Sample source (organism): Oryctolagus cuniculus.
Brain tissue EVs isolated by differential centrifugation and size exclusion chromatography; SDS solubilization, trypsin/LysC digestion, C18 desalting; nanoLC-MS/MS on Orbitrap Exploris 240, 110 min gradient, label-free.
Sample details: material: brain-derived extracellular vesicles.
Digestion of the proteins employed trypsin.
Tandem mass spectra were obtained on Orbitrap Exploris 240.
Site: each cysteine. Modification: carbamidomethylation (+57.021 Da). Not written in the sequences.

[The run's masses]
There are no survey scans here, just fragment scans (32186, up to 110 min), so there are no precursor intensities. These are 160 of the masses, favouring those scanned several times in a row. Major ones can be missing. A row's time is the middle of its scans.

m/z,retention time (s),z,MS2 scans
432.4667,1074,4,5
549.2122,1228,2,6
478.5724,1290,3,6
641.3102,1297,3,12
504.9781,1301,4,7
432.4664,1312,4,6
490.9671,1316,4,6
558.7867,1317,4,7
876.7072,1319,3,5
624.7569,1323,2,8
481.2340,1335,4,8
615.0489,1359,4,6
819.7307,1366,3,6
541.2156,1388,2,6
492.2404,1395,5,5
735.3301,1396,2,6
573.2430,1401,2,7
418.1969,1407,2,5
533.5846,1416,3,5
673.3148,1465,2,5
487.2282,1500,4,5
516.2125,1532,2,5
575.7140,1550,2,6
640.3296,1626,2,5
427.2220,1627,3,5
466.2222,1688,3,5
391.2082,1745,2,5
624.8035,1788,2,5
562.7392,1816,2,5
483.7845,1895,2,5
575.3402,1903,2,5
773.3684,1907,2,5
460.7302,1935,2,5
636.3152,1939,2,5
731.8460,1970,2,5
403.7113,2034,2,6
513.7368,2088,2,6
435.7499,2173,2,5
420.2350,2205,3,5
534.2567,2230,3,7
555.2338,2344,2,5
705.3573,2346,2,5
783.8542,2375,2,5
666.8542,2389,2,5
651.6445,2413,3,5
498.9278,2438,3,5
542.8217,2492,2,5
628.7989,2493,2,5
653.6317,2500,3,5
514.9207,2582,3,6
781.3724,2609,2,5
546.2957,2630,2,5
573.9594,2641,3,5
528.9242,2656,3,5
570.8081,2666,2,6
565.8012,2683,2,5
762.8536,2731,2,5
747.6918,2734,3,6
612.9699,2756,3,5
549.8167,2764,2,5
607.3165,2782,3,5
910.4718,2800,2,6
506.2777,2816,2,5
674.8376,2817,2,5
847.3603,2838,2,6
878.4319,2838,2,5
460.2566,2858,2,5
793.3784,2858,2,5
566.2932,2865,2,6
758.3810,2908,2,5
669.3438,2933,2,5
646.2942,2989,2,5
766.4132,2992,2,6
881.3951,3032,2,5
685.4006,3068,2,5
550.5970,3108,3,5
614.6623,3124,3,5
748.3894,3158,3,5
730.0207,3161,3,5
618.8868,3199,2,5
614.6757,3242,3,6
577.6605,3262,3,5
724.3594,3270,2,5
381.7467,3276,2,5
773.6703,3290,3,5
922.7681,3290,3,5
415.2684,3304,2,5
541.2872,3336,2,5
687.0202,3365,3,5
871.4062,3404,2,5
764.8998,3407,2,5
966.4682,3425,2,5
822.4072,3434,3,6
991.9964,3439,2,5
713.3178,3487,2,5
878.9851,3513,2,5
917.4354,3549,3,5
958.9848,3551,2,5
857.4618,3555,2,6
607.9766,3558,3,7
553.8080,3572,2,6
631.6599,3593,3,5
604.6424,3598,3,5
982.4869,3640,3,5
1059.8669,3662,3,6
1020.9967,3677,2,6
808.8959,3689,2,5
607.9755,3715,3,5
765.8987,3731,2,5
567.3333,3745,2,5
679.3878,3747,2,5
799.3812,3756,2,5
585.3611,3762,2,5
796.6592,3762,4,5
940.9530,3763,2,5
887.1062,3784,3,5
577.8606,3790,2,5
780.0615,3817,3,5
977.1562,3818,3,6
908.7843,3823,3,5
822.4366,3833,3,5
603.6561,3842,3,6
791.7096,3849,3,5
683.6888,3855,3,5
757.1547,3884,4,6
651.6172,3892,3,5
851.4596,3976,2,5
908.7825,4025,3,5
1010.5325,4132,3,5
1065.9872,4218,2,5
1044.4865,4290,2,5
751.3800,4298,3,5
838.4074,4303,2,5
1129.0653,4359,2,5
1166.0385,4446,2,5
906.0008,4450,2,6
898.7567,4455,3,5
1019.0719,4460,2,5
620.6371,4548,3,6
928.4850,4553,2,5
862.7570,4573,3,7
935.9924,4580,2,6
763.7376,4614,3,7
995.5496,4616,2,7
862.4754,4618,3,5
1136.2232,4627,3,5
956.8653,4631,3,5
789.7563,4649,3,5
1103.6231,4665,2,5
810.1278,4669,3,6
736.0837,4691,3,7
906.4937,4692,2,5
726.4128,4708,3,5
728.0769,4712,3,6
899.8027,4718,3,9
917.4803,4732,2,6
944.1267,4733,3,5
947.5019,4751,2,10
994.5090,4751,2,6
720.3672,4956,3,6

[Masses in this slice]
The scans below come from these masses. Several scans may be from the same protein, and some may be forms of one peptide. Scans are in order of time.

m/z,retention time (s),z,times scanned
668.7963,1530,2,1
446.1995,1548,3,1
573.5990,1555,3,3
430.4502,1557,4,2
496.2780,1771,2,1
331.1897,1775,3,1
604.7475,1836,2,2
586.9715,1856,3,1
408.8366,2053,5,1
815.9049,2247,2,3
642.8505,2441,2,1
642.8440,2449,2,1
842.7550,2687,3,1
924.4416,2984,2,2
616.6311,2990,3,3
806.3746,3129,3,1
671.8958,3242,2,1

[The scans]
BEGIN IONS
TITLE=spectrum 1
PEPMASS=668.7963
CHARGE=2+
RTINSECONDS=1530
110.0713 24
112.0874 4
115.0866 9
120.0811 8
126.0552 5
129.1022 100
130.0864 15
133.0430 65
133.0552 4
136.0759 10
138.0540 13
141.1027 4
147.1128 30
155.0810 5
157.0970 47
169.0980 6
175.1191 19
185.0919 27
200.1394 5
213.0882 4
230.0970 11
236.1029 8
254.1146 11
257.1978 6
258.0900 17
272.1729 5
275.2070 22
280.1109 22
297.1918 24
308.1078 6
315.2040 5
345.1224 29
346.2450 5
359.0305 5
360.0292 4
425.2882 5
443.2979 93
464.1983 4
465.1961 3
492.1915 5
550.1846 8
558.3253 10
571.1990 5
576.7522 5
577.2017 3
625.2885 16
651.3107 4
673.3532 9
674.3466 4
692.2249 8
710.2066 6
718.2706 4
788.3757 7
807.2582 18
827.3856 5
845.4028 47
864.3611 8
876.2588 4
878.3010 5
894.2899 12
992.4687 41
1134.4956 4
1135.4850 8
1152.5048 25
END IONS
Ranking:
- SPCFGDDDPAKK, probability 0.99
Source protein: Secernin 1 (SCRN1, A0A5F9CBZ6)
Assigned peaks: 147.1128 -> y1, 275.2070 -> y2, 346.2450 -> y3, 443.2979 -> y4, 558.3253 -> y5, 673.3532 -> y6, 788.3757 -> y7, 845.4028 -> y8, 992.4687 -> y9, 1152.5048 -> y10, 576.7522 -> y10^2+, 185.0919 -> b2, 345.1224 -> b3, 492.1915 -> b4, 894.2899 -> b8, 129.1022 -> y1-H2O, 130.0864 -> y1-NH3, 257.1978 -> y2-H2O, 425.2882 -> y4-H2O, 827.3856 -> y8-H2O, 1134.4956 -> y10-H2O, 1135.4850 -> y10-NH3, 157.0970 -> a2, 464.1983 -> a4, 141.1027 -> internal PA-CO, 169.0980 -> internal PA, 200.1394 -> internal AK, 213.0882 -> internal DP, 230.0970 -> internal PC-CO, 258.0900 -> internal PC, 280.1109 -> internal CF-CO, 297.1918 -> internal PAK, 308.1078 -> internal CF, 120.0811 -> immonium F, 133.0430 -> immonium C(cam)

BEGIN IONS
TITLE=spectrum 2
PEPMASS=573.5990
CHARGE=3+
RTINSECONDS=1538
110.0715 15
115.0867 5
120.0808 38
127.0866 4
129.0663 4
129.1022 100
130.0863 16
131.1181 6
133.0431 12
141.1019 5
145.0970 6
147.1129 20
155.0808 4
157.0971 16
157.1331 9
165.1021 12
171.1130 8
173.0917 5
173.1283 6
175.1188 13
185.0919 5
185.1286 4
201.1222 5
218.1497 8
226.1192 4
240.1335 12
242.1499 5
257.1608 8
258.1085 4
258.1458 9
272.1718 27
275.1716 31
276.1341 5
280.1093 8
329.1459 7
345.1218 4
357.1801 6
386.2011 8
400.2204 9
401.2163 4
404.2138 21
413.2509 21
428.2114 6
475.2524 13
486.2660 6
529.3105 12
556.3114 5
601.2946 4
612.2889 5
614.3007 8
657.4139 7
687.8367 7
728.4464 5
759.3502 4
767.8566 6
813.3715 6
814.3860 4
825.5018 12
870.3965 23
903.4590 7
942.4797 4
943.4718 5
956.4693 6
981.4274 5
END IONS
Relative to scan 1, the neutral mass is about 382.20 Da heavier. Shared peaks include that scan's b2 and b3. Moved by the same mass, divided by the ion's charge: that scan's y1 to 529.3105 (y4 here), y2 to 657.4139 (y5 here), y3 to 728.4464 (y6 here), y4 to 825.5018 (y7 here), y10^2+ to 767.8566 (y13^2+ here).
Ranking:
- SPCFGDDDPAKKEPR, probability 0.99
Source protein: Secernin 1 (SCRN1, A0A5F9CBZ6)
Assigned peaks: 175.1188 -> y1, 272.1718 -> y2, 401.2163 -> y3, 529.3105 -> y4, 657.4139 -> y5, 728.4464 -> y6, 825.5018 -> y7, 413.2509 -> y7^2+, 614.3007 -> y11^2+, 687.8367 -> y12^2+, 767.8566 -> y13^2+, 185.0919 -> b2, 345.1218 -> b3, 759.3502 -> y13-NH3^2+, 157.0971 -> a2, 120.0808 -> immonium F, 133.0431 -> immonium C(cam)

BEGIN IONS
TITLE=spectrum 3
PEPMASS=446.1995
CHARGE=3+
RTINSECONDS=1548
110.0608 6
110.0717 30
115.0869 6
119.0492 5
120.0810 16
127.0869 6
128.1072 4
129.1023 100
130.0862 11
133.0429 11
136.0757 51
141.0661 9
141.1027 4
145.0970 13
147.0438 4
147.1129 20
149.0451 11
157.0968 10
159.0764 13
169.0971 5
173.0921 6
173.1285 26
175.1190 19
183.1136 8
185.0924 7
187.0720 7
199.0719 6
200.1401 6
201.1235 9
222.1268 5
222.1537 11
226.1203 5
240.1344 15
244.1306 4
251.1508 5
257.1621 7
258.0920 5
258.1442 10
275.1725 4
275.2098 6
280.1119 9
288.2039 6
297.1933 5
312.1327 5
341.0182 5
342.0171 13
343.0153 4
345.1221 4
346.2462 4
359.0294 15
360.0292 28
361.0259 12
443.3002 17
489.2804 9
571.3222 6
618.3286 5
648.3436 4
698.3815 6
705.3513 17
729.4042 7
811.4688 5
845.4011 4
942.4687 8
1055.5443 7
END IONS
Same neutral mass as scan 1, in a different charge state and at about the same time. The peaks in common include that scan's b2, b3, y1, y2, y3, y4 and y8.
Ranking:
- SPCFGDDDPAKK, probability 0.99
Source protein: Secernin 1 (SCRN1, A0A5F9CBZ6)
Assigned peaks: 147.1129 -> y1, 275.2098 -> y2, 346.2462 -> y3, 443.3002 -> y4, 222.1537 -> y4^2+, 845.4011 -> y8, 185.0924 -> b2, 345.1221 -> b3, 129.1023 -> y1-H2O, 130.0862 -> y1-NH3, 157.0968 -> a2, 120.0810 -> immonium F, 133.0429 -> immonium C(cam)

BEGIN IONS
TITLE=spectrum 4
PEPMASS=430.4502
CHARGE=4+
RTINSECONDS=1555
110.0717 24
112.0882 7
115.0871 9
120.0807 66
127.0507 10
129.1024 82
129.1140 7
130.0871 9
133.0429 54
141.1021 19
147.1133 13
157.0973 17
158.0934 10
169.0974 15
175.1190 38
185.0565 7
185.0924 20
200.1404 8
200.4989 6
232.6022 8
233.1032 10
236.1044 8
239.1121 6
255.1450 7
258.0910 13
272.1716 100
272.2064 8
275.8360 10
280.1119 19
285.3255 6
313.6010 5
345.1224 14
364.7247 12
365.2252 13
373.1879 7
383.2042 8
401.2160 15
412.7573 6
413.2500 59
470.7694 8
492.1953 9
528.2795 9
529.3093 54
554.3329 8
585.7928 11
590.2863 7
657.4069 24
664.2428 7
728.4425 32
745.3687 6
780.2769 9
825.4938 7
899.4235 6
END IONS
Same neutral mass as scan 2, at another charge and at about the same time. Shared peaks include scan 2's y1, y2, y3, y4, y5, y6, y7 and y7^2+.
Ranking:
- SPCFGDDDPAKKEPR, probability 0.99
Source protein: Secernin 1 (SCRN1, A0A5F9CBZ6)
Assigned peaks: 175.1190 -> y1, 272.1716 -> y2, 401.2160 -> y3, 529.3093 -> y4, 657.4069 -> y5, 728.4425 -> y6, 364.7247 -> y6^2+, 825.4938 -> y7, 413.2500 -> y7^2+, 275.8360 -> y7^3+, 470.7694 -> y8^2+, 528.2795 -> y9^2+, 585.7928 -> y10^2+, 185.0924 -> b2, 345.1224 -> b3, 492.1953 -> b4, 664.2428 -> b6, 158.0934 -> y1-NH3, 255.1450 -> y2-NH3, 383.2042 -> y3-H2O, 157.0973 -> a2, 141.1021 -> internal PA-CO, 169.0974 -> internal PA, 200.1404 -> internal AK, 258.0910 -> internal PC, 554.3329 -> internal PAKKE, 112.0882 -> immonium R-NH3, 120.0807 -> immonium F, 129.1140 -> immonium R, 133.0429 -> immonium C(cam)

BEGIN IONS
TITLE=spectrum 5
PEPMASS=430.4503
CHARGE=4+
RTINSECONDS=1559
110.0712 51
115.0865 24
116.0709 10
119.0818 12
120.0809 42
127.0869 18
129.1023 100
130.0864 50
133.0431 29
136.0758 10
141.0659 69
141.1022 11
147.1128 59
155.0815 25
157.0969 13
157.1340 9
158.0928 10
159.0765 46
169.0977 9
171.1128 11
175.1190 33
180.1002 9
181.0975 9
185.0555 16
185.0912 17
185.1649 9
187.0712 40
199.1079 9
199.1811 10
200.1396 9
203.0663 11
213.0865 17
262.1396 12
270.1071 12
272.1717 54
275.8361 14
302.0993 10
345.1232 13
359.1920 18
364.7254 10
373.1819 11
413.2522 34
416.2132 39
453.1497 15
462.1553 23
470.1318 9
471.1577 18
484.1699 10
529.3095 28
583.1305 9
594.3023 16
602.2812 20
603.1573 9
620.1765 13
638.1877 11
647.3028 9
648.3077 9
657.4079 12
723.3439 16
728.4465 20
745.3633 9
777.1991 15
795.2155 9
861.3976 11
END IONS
Same precursor as scan 4 and at about the same time. Shared peaks include scan 4's y1, y2, y4, y5, y6, y6^2+, y7^2+ and y7^3+.
Ranking:
- SPCFGDDDPAKKEPR, probability 0.99
Source protein: Secernin 1 (SCRN1, A0A5F9CBZ6)
Assigned peaks: 175.1190 -> y1, 272.1717 -> y2, 529.3095 -> y4, 657.4079 -> y5, 728.4465 -> y6, 364.7254 -> y6^2+, 413.2522 -> y7^2+, 275.8361 -> y7^3+, 185.0912 -> b2, 345.1232 -> b3, 158.0928 -> y1-NH3, 157.0969 -> a2, 120.0809 -> immonium F, 133.0431 -> immonium C(cam)

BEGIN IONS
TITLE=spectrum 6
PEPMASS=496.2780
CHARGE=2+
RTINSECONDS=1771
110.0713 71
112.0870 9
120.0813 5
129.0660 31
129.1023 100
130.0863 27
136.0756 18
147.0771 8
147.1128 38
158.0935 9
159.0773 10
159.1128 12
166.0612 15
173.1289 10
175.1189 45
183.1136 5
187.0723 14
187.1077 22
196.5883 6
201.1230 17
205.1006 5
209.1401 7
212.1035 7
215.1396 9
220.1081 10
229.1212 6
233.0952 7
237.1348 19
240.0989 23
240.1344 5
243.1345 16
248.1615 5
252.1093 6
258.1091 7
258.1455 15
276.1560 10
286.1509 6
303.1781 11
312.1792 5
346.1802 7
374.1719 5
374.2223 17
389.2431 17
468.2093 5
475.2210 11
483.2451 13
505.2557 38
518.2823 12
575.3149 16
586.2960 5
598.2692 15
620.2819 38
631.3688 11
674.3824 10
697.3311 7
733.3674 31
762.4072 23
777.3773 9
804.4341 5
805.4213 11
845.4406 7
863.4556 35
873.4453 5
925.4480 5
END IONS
Ranking:
- KTMLELEK, probability 0.99
Source protein: Secernin 1 (SCRN1, A0A5F9CBZ6)
Assigned peaks: 147.1128 -> y1, 276.1560 -> y2, 389.2431 -> y3, 518.2823 -> y4, 631.3688 -> y5, 762.4072 -> y6, 863.4556 -> y7, 845.4406 -> b7, 129.1023 -> y1-H2O, 130.0863 -> y1-NH3, 258.1455 -> y2-H2O, 586.2960 -> b5-NH3
Apparently also in the isolation window: EQLDMAGAR (2+, m/z 495.74): 175.1189 -> y1, 258.1091 -> b2, 303.1781 -> y3, 505.2557 -> y5, 620.2819 -> y6, 733.3674 -> y7

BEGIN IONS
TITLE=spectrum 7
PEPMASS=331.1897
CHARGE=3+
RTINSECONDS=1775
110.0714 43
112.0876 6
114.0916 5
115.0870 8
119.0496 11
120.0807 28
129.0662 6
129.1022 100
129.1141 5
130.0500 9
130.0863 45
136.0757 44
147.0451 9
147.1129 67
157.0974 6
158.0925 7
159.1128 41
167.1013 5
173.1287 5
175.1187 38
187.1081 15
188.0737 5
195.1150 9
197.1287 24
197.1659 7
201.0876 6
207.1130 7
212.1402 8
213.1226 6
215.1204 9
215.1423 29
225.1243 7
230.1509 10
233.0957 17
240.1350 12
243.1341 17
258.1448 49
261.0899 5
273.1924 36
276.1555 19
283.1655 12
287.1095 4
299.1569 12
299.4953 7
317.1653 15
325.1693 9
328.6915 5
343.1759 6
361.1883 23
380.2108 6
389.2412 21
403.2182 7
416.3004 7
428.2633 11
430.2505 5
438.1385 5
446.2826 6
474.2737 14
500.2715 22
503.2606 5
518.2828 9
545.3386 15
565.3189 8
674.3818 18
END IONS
The same neutral mass as scan 6, in a different charge state and at about the same time. Recurring here: scan 6's y1, y2, y3 and y4.
Ranking:
- KTMLELEK, probability 0.99
Source protein: Secernin 1 (SCRN1, A0A5F9CBZ6)
Assigned peaks: 147.1129 -> y1, 276.1555 -> y2, 389.2412 -> y3, 518.2828 -> y4, 230.1509 -> b2, 361.1883 -> b3, 474.2737 -> b4, 129.1022 -> y1-H2O, 130.0863 -> y1-NH3, 258.1448 -> y2-H2O, 500.2715 -> y4-H2O, 212.1402 -> b2-H2O, 213.1226 -> b2-NH3, 343.1759 -> b3-H2O, 446.2826 -> a4

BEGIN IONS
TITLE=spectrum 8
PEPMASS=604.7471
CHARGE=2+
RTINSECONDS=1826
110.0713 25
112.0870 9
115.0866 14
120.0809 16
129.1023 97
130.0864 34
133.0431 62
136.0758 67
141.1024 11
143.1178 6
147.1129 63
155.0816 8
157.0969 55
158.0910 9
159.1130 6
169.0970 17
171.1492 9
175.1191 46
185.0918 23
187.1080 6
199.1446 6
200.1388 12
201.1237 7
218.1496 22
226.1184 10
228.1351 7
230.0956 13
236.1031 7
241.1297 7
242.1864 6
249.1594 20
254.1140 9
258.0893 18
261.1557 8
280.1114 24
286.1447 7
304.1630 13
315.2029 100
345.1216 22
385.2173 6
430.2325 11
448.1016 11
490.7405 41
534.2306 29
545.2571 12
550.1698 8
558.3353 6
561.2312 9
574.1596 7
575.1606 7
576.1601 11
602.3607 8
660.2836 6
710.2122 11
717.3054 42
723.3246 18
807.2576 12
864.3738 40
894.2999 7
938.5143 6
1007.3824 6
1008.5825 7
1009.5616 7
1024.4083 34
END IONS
Against scan 3, this peptide measures about 128.10 Da lighter. Recurring here: scan 3's b2, b3 and y1. Moved by the same mass: that scan's y3 to 218.1496 (y2 here), y4 to 315.2029 (y3 here), y8 to 717.3054 (y7 here).
Ranking:
- SPCFGDDDPAK, probability 0.99
Source protein: Secernin 1 (SCRN1, A0A5F9CBZ6)
Assigned peaks: 147.1129 -> y1, 218.1496 -> y2, 315.2029 -> y3, 430.2325 -> y4, 545.2571 -> y5, 660.2836 -> y6, 717.3054 -> y7, 864.3738 -> y8, 1024.4083 -> y9, 561.2312 -> y10^2+, 185.0918 -> b2, 345.1216 -> b3, 894.2999 -> b8, 129.1023 -> y1-H2O, 130.0864 -> y1-NH3, 200.1388 -> y2-H2O, 201.1237 -> y2-NH3, 1007.3824 -> y9-NH3, 157.0969 -> a2, 141.1024 -> internal PA-CO, 169.0970 -> internal PA, 230.0956 -> internal PC-CO, 258.0893 -> internal PC, 120.0809 -> immonium F, 133.0431 -> immonium C(cam)

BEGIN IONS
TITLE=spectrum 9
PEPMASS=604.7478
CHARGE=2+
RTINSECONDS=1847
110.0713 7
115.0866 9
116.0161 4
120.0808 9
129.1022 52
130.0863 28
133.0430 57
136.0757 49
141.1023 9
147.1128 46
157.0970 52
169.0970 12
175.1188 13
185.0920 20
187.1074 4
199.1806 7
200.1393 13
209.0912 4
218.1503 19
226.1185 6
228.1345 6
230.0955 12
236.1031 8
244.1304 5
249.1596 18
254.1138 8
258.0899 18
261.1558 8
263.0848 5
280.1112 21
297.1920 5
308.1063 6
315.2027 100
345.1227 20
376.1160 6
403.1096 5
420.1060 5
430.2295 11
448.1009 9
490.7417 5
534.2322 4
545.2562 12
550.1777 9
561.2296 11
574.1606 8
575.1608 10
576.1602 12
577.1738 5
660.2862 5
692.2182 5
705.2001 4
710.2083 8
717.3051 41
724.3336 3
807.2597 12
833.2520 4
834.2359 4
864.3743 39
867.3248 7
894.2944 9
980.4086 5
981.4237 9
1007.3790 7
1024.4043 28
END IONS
Same precursor as scan 8 and at about the same time. The peaks in common include scan 8's y3, y4, y5, y6, y7, y8, y9 and y10^2+.
Ranking:
- SPCFGDDDPAK, probability 0.99
Source protein: Secernin 1 (SCRN1, A0A5F9CBZ6)
Assigned peaks: 147.1128 -> y1, 218.1503 -> y2, 315.2027 -> y3, 430.2295 -> y4, 545.2562 -> y5, 660.2862 -> y6, 717.3051 -> y7, 864.3743 -> y8, 1024.4043 -> y9, 561.2296 -> y10^2+, 185.0920 -> b2, 345.1227 -> b3, 894.2944 -> b8, 129.1022 -> y1-H2O, 130.0863 -> y1-NH3, 200.1393 -> y2-H2O, 297.1920 -> y3-H2O, 1007.3790 -> y9-NH3, 157.0970 -> a2, 141.1023 -> internal PA-CO, 169.0970 -> internal PA, 230.0955 -> internal PC-CO, 258.0899 -> internal PC, 280.1112 -> internal CF-CO, 308.1063 -> internal CF, 403.1096 -> internal GDDD, 120.0808 -> immonium F, 133.0430 -> immonium C(cam)

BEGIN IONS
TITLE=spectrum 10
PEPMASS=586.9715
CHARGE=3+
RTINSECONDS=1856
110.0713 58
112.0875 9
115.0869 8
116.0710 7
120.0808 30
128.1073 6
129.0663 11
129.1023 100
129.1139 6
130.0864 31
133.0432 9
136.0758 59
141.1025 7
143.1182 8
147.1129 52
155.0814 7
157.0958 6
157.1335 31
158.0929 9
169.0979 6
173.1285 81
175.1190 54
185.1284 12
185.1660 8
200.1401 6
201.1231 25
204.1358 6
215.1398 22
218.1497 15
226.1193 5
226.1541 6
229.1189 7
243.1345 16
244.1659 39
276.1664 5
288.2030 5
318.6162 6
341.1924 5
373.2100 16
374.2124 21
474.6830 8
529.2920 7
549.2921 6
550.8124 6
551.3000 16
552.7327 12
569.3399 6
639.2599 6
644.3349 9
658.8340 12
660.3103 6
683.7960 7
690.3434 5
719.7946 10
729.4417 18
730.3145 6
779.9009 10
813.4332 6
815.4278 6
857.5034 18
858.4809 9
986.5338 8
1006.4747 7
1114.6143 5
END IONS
Ranking:
- SILESDQEQGQQLRK, probability 0.99
Source protein: Secernin 1 (SCRN1, A0A5F9CBZ6)
Assigned peaks: 147.1129 -> y1, 729.4417 -> y6, 857.5034 -> y7, 986.5338 -> y8, 1114.6143 -> y9, 658.8340 -> y11^2+, 779.9009 -> y13^2+, 201.1231 -> b2, 129.1023 -> y1-H2O, 130.0864 -> y1-NH3, 200.1401 -> y3-NH3^2+, 549.2921 -> y9-NH3^2+, 173.1285 -> a2, 112.0875 -> immonium R-NH3, 129.1139 -> immonium R

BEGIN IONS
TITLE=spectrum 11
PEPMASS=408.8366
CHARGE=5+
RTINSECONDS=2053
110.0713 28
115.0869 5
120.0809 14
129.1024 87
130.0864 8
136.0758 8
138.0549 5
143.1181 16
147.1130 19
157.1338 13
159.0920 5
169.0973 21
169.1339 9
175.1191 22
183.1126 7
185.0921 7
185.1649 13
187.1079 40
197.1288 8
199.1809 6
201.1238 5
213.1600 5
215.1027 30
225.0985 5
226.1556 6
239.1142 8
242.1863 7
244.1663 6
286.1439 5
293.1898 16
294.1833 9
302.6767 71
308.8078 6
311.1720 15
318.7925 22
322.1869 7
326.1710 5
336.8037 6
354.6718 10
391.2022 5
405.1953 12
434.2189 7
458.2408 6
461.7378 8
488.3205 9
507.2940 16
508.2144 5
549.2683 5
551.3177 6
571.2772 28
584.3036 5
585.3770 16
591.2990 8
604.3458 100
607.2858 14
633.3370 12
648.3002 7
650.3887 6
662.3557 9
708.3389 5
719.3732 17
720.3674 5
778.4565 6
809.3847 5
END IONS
Ranking: unassigned

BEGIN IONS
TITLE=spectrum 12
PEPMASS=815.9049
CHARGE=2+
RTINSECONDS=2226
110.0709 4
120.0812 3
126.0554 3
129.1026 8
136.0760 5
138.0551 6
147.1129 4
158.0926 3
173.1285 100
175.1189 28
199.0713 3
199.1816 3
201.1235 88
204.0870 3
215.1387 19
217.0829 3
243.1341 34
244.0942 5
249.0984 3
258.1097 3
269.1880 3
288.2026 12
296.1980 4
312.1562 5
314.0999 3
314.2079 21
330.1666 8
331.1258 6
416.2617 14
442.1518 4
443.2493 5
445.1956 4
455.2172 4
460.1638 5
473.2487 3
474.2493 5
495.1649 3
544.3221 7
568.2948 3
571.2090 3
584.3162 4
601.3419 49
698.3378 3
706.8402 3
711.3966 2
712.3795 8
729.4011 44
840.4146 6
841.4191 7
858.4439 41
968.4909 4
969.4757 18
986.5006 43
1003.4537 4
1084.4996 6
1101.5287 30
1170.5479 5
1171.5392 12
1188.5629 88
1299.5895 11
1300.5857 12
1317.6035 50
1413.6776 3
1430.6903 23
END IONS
Against scan 10, the neutral mass is about 128.10 Da lighter. Shared peaks include that scan's b2. Shifted by that mass: that scan's y6 to 601.3419 (y5 here), y7 to 729.4011 (y6 here), y8 to 858.4439 (y7 here), y9 to 986.5006 (y8 here).
Ranking:
- SILESDQEQGQQLR, probability 0.99
Source protein: Secernin 1 (SCRN1, A0A5F9CBZ6)
Assigned peaks: 175.1189 -> y1, 288.2026 -> y2, 416.2617 -> y3, 544.3221 -> y4, 601.3419 -> y5, 729.4011 -> y6, 858.4439 -> y7, 986.5006 -> y8, 1101.5287 -> y9, 1188.5629 -> y10, 1317.6035 -> y11, 1430.6903 -> y12, 201.1235 -> b2, 314.2079 -> b3, 443.2493 -> b4, 158.0926 -> y1-NH3, 584.3162 -> y5-NH3, 712.3795 -> y6-NH3, 841.4191 -> y7-NH3, 968.4909 -> y8-H2O, 969.4757 -> y8-NH3, 1084.4996 -> y9-NH3, 1170.5479 -> y10-H2O, 1171.5392 -> y10-NH3, 1299.5895 -> y11-H2O, 1300.5857 -> y11-NH3, 706.8402 -> y12-H2O^2+, 296.1980 -> b3-H2O, 173.1285 -> a2, 199.0713 -> internal ES-H2O, 215.1387 -> internal LE-CO, 217.0829 -> internal ES, 243.1341 -> internal LE, 244.0942 -> internal DQ, 258.1097 -> internal QE, 312.1562 -> internal LES-H2O, 330.1666 -> internal LES, 331.1258 -> internal SDQ, 445.1956 -> internal LESD

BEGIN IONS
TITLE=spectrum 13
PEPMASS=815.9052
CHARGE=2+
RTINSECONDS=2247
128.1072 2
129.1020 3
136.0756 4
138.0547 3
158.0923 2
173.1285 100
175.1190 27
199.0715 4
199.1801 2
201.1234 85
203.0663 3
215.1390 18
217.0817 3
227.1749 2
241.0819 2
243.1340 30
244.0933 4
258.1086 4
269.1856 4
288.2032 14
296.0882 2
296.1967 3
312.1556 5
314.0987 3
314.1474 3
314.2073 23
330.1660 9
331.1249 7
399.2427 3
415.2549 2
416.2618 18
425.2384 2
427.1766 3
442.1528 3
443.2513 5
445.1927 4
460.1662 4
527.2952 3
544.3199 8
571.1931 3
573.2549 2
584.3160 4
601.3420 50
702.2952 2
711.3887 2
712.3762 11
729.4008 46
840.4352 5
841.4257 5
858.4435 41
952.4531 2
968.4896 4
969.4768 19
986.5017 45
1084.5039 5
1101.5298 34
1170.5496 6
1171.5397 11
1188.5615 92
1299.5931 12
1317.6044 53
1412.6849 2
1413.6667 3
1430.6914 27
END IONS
Same precursor as scan 12 and at about the same time. Shared peaks include that scan's y5, y6, y7, y8, y9, y10, y11 and y12.
Ranking:
- SILESDQEQGQQLR, probability 0.99
Source protein: Secernin 1 (SCRN1, A0A5F9CBZ6)
Assigned peaks: 175.1190 -> y1, 288.2032 -> y2, 416.2618 -> y3, 544.3199 -> y4, 601.3420 -> y5, 729.4008 -> y6, 858.4435 -> y7, 986.5017 -> y8, 1101.5298 -> y9, 1188.5615 -> y10, 1317.6044 -> y11, 1430.6914 -> y12, 201.1234 -> b2, 314.2073 -> b3, 443.2513 -> b4, 158.0923 -> y1-NH3, 527.2952 -> y4-NH3, 584.3160 -> y5-NH3, 712.3762 -> y6-NH3, 840.4352 -> y7-H2O, 968.4896 -> y8-H2O, 969.4768 -> y8-NH3, 1084.5039 -> y9-NH3, 1170.5496 -> y10-H2O, 1171.5397 -> y10-NH3, 1299.5931 -> y11-H2O, 1412.6849 -> y12-H2O, 1413.6667 -> y12-NH3, 296.1967 -> b3-H2O, 425.2384 -> b4-H2O, 173.1285 -> a2, 415.2549 -> a4, 199.0715 -> internal ES-H2O, 199.1801 -> internal IL-CO, 203.0663 -> internal SD, 215.1390 -> internal LE-CO, 217.0817 -> internal ES, 227.1749 -> internal IL, 243.1340 -> internal LE, 244.0933 -> internal DQ, 258.1086 -> internal QE, 312.1556 -> internal LES-H2O, 314.1474 -> internal QGQ, 330.1660 -> internal LES, 331.1249 -> internal SDQ, 445.1927 -> internal LESD, 460.1662 -> internal ESDQ

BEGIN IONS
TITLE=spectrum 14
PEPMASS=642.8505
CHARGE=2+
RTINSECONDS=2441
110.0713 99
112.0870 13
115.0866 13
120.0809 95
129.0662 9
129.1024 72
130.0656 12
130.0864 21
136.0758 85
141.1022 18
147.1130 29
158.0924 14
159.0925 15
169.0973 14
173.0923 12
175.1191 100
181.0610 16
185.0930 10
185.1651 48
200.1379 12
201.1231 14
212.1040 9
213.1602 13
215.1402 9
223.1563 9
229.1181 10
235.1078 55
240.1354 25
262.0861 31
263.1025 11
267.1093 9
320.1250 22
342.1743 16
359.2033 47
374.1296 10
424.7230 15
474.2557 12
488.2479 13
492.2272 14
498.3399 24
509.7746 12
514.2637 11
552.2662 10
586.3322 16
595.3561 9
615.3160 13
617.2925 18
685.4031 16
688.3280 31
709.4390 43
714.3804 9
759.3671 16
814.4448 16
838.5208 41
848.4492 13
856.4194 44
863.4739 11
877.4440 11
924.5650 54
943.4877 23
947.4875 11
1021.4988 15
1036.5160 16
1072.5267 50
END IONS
Ranking:
- LVEEEVNIPSR, probability 0.90
Source protein: Methionine adenosyltransferase 2 subunit beta (MAT2B, A0A5F9C7I9)
Assigned peaks: 175.1191 -> y1, 359.2033 -> y3, 586.3322 -> y5, 685.4031 -> y6, 814.4448 -> y7, 943.4877 -> y8, 1072.5267 -> y9, 213.1602 -> b2, 158.0924 -> y1-NH3, 342.1743 -> y3-NH3, 185.1651 -> a2, 112.0870 -> immonium R-NH3

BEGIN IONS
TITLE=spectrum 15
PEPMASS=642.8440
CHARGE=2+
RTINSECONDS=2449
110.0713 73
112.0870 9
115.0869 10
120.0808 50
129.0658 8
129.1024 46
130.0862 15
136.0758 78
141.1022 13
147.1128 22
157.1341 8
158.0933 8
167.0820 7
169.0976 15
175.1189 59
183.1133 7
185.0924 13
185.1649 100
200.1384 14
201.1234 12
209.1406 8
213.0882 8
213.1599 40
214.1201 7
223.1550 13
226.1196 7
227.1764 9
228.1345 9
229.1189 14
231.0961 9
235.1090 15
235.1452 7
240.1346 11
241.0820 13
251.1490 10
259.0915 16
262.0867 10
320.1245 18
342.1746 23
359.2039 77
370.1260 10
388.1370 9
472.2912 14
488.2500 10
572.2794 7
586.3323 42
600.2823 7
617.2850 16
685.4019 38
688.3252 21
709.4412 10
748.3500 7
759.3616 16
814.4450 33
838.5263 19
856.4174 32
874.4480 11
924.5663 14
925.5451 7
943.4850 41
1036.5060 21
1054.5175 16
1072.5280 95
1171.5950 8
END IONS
The same precursor as scan 14 and at about the same time. Recurring here: scan 14's b2, y1, y3, y5, y6, y7, y8 and y9.
Ranking:
- LVEEEVNIPSR, probability 0.99
Source protein: Methionine adenosyltransferase 2 subunit beta (MAT2B, A0A5F9C7I9)
Assigned peaks: 175.1189 -> y1, 359.2039 -> y3, 472.2912 -> y4, 586.3323 -> y5, 685.4019 -> y6, 814.4450 -> y7, 943.4850 -> y8, 1072.5280 -> y9, 1171.5950 -> y10, 213.1599 -> b2, 600.2823 -> b5, 158.0933 -> y1-NH3, 342.1746 -> y3-NH3, 1054.5175 -> y9-H2O, 185.1649 -> a2, 167.0820 -> internal PS-H2O, 185.0924 -> internal PS, 200.1384 -> internal NI-CO, 201.1234 -> internal VE-CO, 214.1201 -> internal VN, 228.1345 -> internal NI, 229.1189 -> internal VE, 231.0961 -> internal EE-CO, 241.0820 -> internal EE-H2O, 259.0915 -> internal EE, 370.1260 -> internal EEE-H2O, 388.1370 -> internal EEE, 112.0870 -> immonium R-NH3

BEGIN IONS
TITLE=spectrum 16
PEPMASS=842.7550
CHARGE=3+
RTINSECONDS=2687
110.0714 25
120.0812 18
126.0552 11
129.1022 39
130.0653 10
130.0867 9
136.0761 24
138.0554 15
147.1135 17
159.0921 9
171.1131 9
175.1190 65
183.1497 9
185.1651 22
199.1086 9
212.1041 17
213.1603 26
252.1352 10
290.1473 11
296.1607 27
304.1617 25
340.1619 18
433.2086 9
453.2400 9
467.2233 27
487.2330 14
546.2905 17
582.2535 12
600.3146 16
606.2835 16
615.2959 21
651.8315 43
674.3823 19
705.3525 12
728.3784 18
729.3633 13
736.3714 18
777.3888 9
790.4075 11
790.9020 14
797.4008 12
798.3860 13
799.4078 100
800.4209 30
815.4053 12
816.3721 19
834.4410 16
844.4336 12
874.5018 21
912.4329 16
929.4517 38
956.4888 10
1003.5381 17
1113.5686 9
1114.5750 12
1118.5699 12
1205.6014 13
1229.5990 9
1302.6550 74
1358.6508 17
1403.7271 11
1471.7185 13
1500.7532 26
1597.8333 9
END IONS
Ranking:
- IPNQFQSNPPTPSDESIKIEER, probability 0.98
Source protein: Heme-binding protein 1 (HEBP1, G1T983)
Assigned peaks: 175.1190 -> y1, 304.1617 -> y2, 433.2086 -> y3, 546.2905 -> y4, 674.3823 -> y5, 874.5018 -> y7, 1003.5381 -> y8, 1118.5699 -> y9, 1205.6014 -> y10, 1302.6550 -> y11, 651.8315 -> y11^2+, 1500.7532 -> y13, 799.4078 -> y14^2+, 453.2400 -> b4, 600.3146 -> b5, 728.3784 -> b6, 815.4053 -> b7, 929.4517 -> b8, 790.4075 -> y14-H2O^2+, 790.9020 -> y14-NH3^2+, 797.4008 -> b7-H2O, 798.3860 -> b7-NH3, 912.4329 -> b8-NH3, 183.1497 -> a2, 171.1131 -> internal PT-CO, 199.1086 -> internal PT, 212.1041 -> internal PN, 296.1607 -> internal PPT, 340.1619 -> internal PNQ, 487.2330 -> internal PNQF, 120.0812 -> immonium F

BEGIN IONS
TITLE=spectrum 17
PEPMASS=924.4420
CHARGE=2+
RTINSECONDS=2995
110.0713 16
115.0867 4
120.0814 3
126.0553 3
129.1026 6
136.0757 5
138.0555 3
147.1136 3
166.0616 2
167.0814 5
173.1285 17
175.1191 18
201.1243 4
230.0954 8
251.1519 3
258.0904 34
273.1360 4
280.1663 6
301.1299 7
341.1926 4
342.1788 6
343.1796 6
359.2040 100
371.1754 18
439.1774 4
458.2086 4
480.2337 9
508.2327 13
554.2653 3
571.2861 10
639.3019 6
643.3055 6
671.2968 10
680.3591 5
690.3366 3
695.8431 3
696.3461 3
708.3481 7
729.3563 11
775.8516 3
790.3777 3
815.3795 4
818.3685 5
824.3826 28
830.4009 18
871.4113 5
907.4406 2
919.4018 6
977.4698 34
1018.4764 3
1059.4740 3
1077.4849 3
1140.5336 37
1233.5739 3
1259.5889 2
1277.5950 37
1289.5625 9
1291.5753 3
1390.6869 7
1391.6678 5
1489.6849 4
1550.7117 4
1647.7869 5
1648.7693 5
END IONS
Ranking:
- SLPCIHYFTGTPDPSR, probability 0.99
Source protein: Secernin 1 (SCRN1, A0A5F9CBZ6)
Assigned peaks: 175.1191 -> y1, 359.2040 -> y3, 729.3563 -> y7, 830.4009 -> y8, 977.4698 -> y9, 1140.5336 -> y10, 1390.6869 -> y12, 695.8431 -> y12^2+, 1550.7117 -> y13, 775.8516 -> y13^2+, 1647.7869 -> y14, 824.3826 -> y14^2+, 201.1243 -> b2, 458.2086 -> b4, 571.2861 -> b5, 708.3481 -> b6, 871.4113 -> b7, 1018.4764 -> b8, 1277.5950 -> b11, 639.3019 -> b11^2+, 1489.6849 -> b13, 341.1926 -> y3-H2O, 342.1788 -> y3-NH3, 554.2653 -> y5-NH3, 480.2337 -> y9-H2O^2+, 815.3795 -> y14-H2O^2+, 280.1663 -> b3-H2O, 690.3366 -> b6-H2O, 1259.5889 -> b11-H2O, 173.1285 -> a2, 680.3591 -> a6, 230.0954 -> internal PC-CO, 251.1519 -> internal IH, 258.0904 -> internal PC, 273.1360 -> internal HY-CO, 301.1299 -> internal HY, 371.1754 -> internal LPC, 508.2327 -> internal PCIH, 671.2968 -> internal PCIHY, 818.3685 -> internal PCIHYF, 110.0713 -> immonium H, 120.0814 -> immonium F, 136.0757 -> immonium Y, 696.3461 -> y12^2+ isotope

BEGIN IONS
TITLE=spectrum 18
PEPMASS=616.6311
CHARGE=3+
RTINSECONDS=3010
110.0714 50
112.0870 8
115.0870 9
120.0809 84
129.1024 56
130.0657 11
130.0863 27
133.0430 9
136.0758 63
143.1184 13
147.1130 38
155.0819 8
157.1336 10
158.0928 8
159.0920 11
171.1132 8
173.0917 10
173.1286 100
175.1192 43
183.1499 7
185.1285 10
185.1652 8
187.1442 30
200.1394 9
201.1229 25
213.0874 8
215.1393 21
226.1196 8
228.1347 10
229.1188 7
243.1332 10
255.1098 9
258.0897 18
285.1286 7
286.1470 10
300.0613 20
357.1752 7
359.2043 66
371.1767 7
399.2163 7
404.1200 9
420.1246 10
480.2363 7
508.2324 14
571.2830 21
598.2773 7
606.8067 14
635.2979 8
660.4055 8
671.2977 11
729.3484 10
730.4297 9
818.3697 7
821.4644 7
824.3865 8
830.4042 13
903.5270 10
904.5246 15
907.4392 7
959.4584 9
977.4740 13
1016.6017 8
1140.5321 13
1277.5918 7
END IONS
The same neutral mass as scan 17, at another charge and at about the same time. Shared peaks include scan 17's b11, y1, y3, y7, y8, y9, y10 and y14^2+.
Ranking:
- SLPCIHYFTGTPDPSR, probability 0.99
Source protein: Secernin 1 (SCRN1, A0A5F9CBZ6)
Assigned peaks: 175.1192 -> y1, 359.2043 -> y3, 286.1470 -> y5^2+, 729.3484 -> y7, 830.4042 -> y8, 977.4740 -> y9, 1140.5321 -> y10, 824.3865 -> y14^2+, 201.1229 -> b2, 571.2830 -> b5, 1277.5918 -> b11, 158.0928 -> y1-NH3, 959.4584 -> y9-H2O, 480.2363 -> y9-H2O^2+, 173.1286 -> a2, 213.0874 -> internal PD, 258.0897 -> internal PC, 357.1752 -> internal TGTP, 371.1767 -> internal LPC, 508.2324 -> internal PCIH, 671.2977 -> internal PCIHY, 818.3697 -> internal PCIHYF, 110.0714 -> immonium H, 112.0870 -> immonium R-NH3, 120.0809 -> immonium F, 133.0430 -> immonium C(cam), 136.0758 -> immonium Y

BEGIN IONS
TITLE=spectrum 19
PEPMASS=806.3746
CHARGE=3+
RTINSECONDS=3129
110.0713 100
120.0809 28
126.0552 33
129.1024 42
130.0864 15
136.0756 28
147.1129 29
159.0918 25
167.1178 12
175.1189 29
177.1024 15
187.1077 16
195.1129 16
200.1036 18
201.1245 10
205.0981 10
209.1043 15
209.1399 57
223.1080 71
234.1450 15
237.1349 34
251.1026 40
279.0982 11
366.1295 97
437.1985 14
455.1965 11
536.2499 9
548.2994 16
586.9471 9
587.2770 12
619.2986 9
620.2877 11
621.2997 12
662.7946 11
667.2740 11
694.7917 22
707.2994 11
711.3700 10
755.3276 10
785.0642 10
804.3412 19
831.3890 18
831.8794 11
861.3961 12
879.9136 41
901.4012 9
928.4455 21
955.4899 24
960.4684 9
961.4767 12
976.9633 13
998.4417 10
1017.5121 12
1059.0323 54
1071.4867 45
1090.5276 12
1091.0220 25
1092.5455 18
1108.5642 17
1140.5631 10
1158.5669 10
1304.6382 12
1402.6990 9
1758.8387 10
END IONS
Ranking: no reliable match

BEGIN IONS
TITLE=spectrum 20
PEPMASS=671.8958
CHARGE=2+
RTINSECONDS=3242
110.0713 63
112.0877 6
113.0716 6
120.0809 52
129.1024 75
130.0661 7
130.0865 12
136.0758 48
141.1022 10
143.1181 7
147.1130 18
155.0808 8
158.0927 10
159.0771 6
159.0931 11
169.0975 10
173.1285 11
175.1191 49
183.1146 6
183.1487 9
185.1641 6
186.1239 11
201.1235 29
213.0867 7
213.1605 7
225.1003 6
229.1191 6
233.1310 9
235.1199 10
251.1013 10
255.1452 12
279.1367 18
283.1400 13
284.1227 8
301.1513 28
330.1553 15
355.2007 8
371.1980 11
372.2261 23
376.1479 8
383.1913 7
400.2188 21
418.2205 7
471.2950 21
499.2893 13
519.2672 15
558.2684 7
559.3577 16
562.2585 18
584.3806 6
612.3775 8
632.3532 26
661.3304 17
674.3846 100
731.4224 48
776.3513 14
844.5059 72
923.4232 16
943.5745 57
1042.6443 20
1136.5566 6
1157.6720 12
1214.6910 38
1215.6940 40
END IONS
Ranking: unknown

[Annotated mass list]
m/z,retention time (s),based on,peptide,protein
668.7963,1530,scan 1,SPCFGDDDPAKK,SCRN1
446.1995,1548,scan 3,SPCFGDDDPAKK,SCRN1
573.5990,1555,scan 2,SPCFGDDDPAKKEPR,SCRN1
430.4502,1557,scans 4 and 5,SPCFGDDDPAKKEPR,SCRN1
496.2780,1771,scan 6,KTMLELEK,SCRN1
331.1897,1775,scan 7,KTMLELEK,SCRN1
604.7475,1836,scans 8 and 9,SPCFGDDDPAK,SCRN1
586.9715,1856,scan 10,SILESDQEQGQQLRK,SCRN1
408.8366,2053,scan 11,unknown,-
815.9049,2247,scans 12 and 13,SILESDQEQGQQLR,SCRN1
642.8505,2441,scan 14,LVEEEVNIPSR,MAT2B
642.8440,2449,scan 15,LVEEEVNIPSR,MAT2B
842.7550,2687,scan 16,IPNQFQSNPPTPSDESIKIEER,HEBP1
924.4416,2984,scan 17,SLPCIHYFTGTPDPSR,SCRN1
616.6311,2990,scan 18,SLPCIHYFTGTPDPSR,SCRN1
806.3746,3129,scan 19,unknown,-
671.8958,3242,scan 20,unknown,-

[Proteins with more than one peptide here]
- Scans 1, 2, 3, 4, 5, 6, 7, 8, 9, 10, 12, 13, 17 and 18: 7 peptides of Secernin 1 (SCRN1, A0A5F9CBZ6). These scans cover residues 287-302, 322-336 and 356-377 of its 414 residues.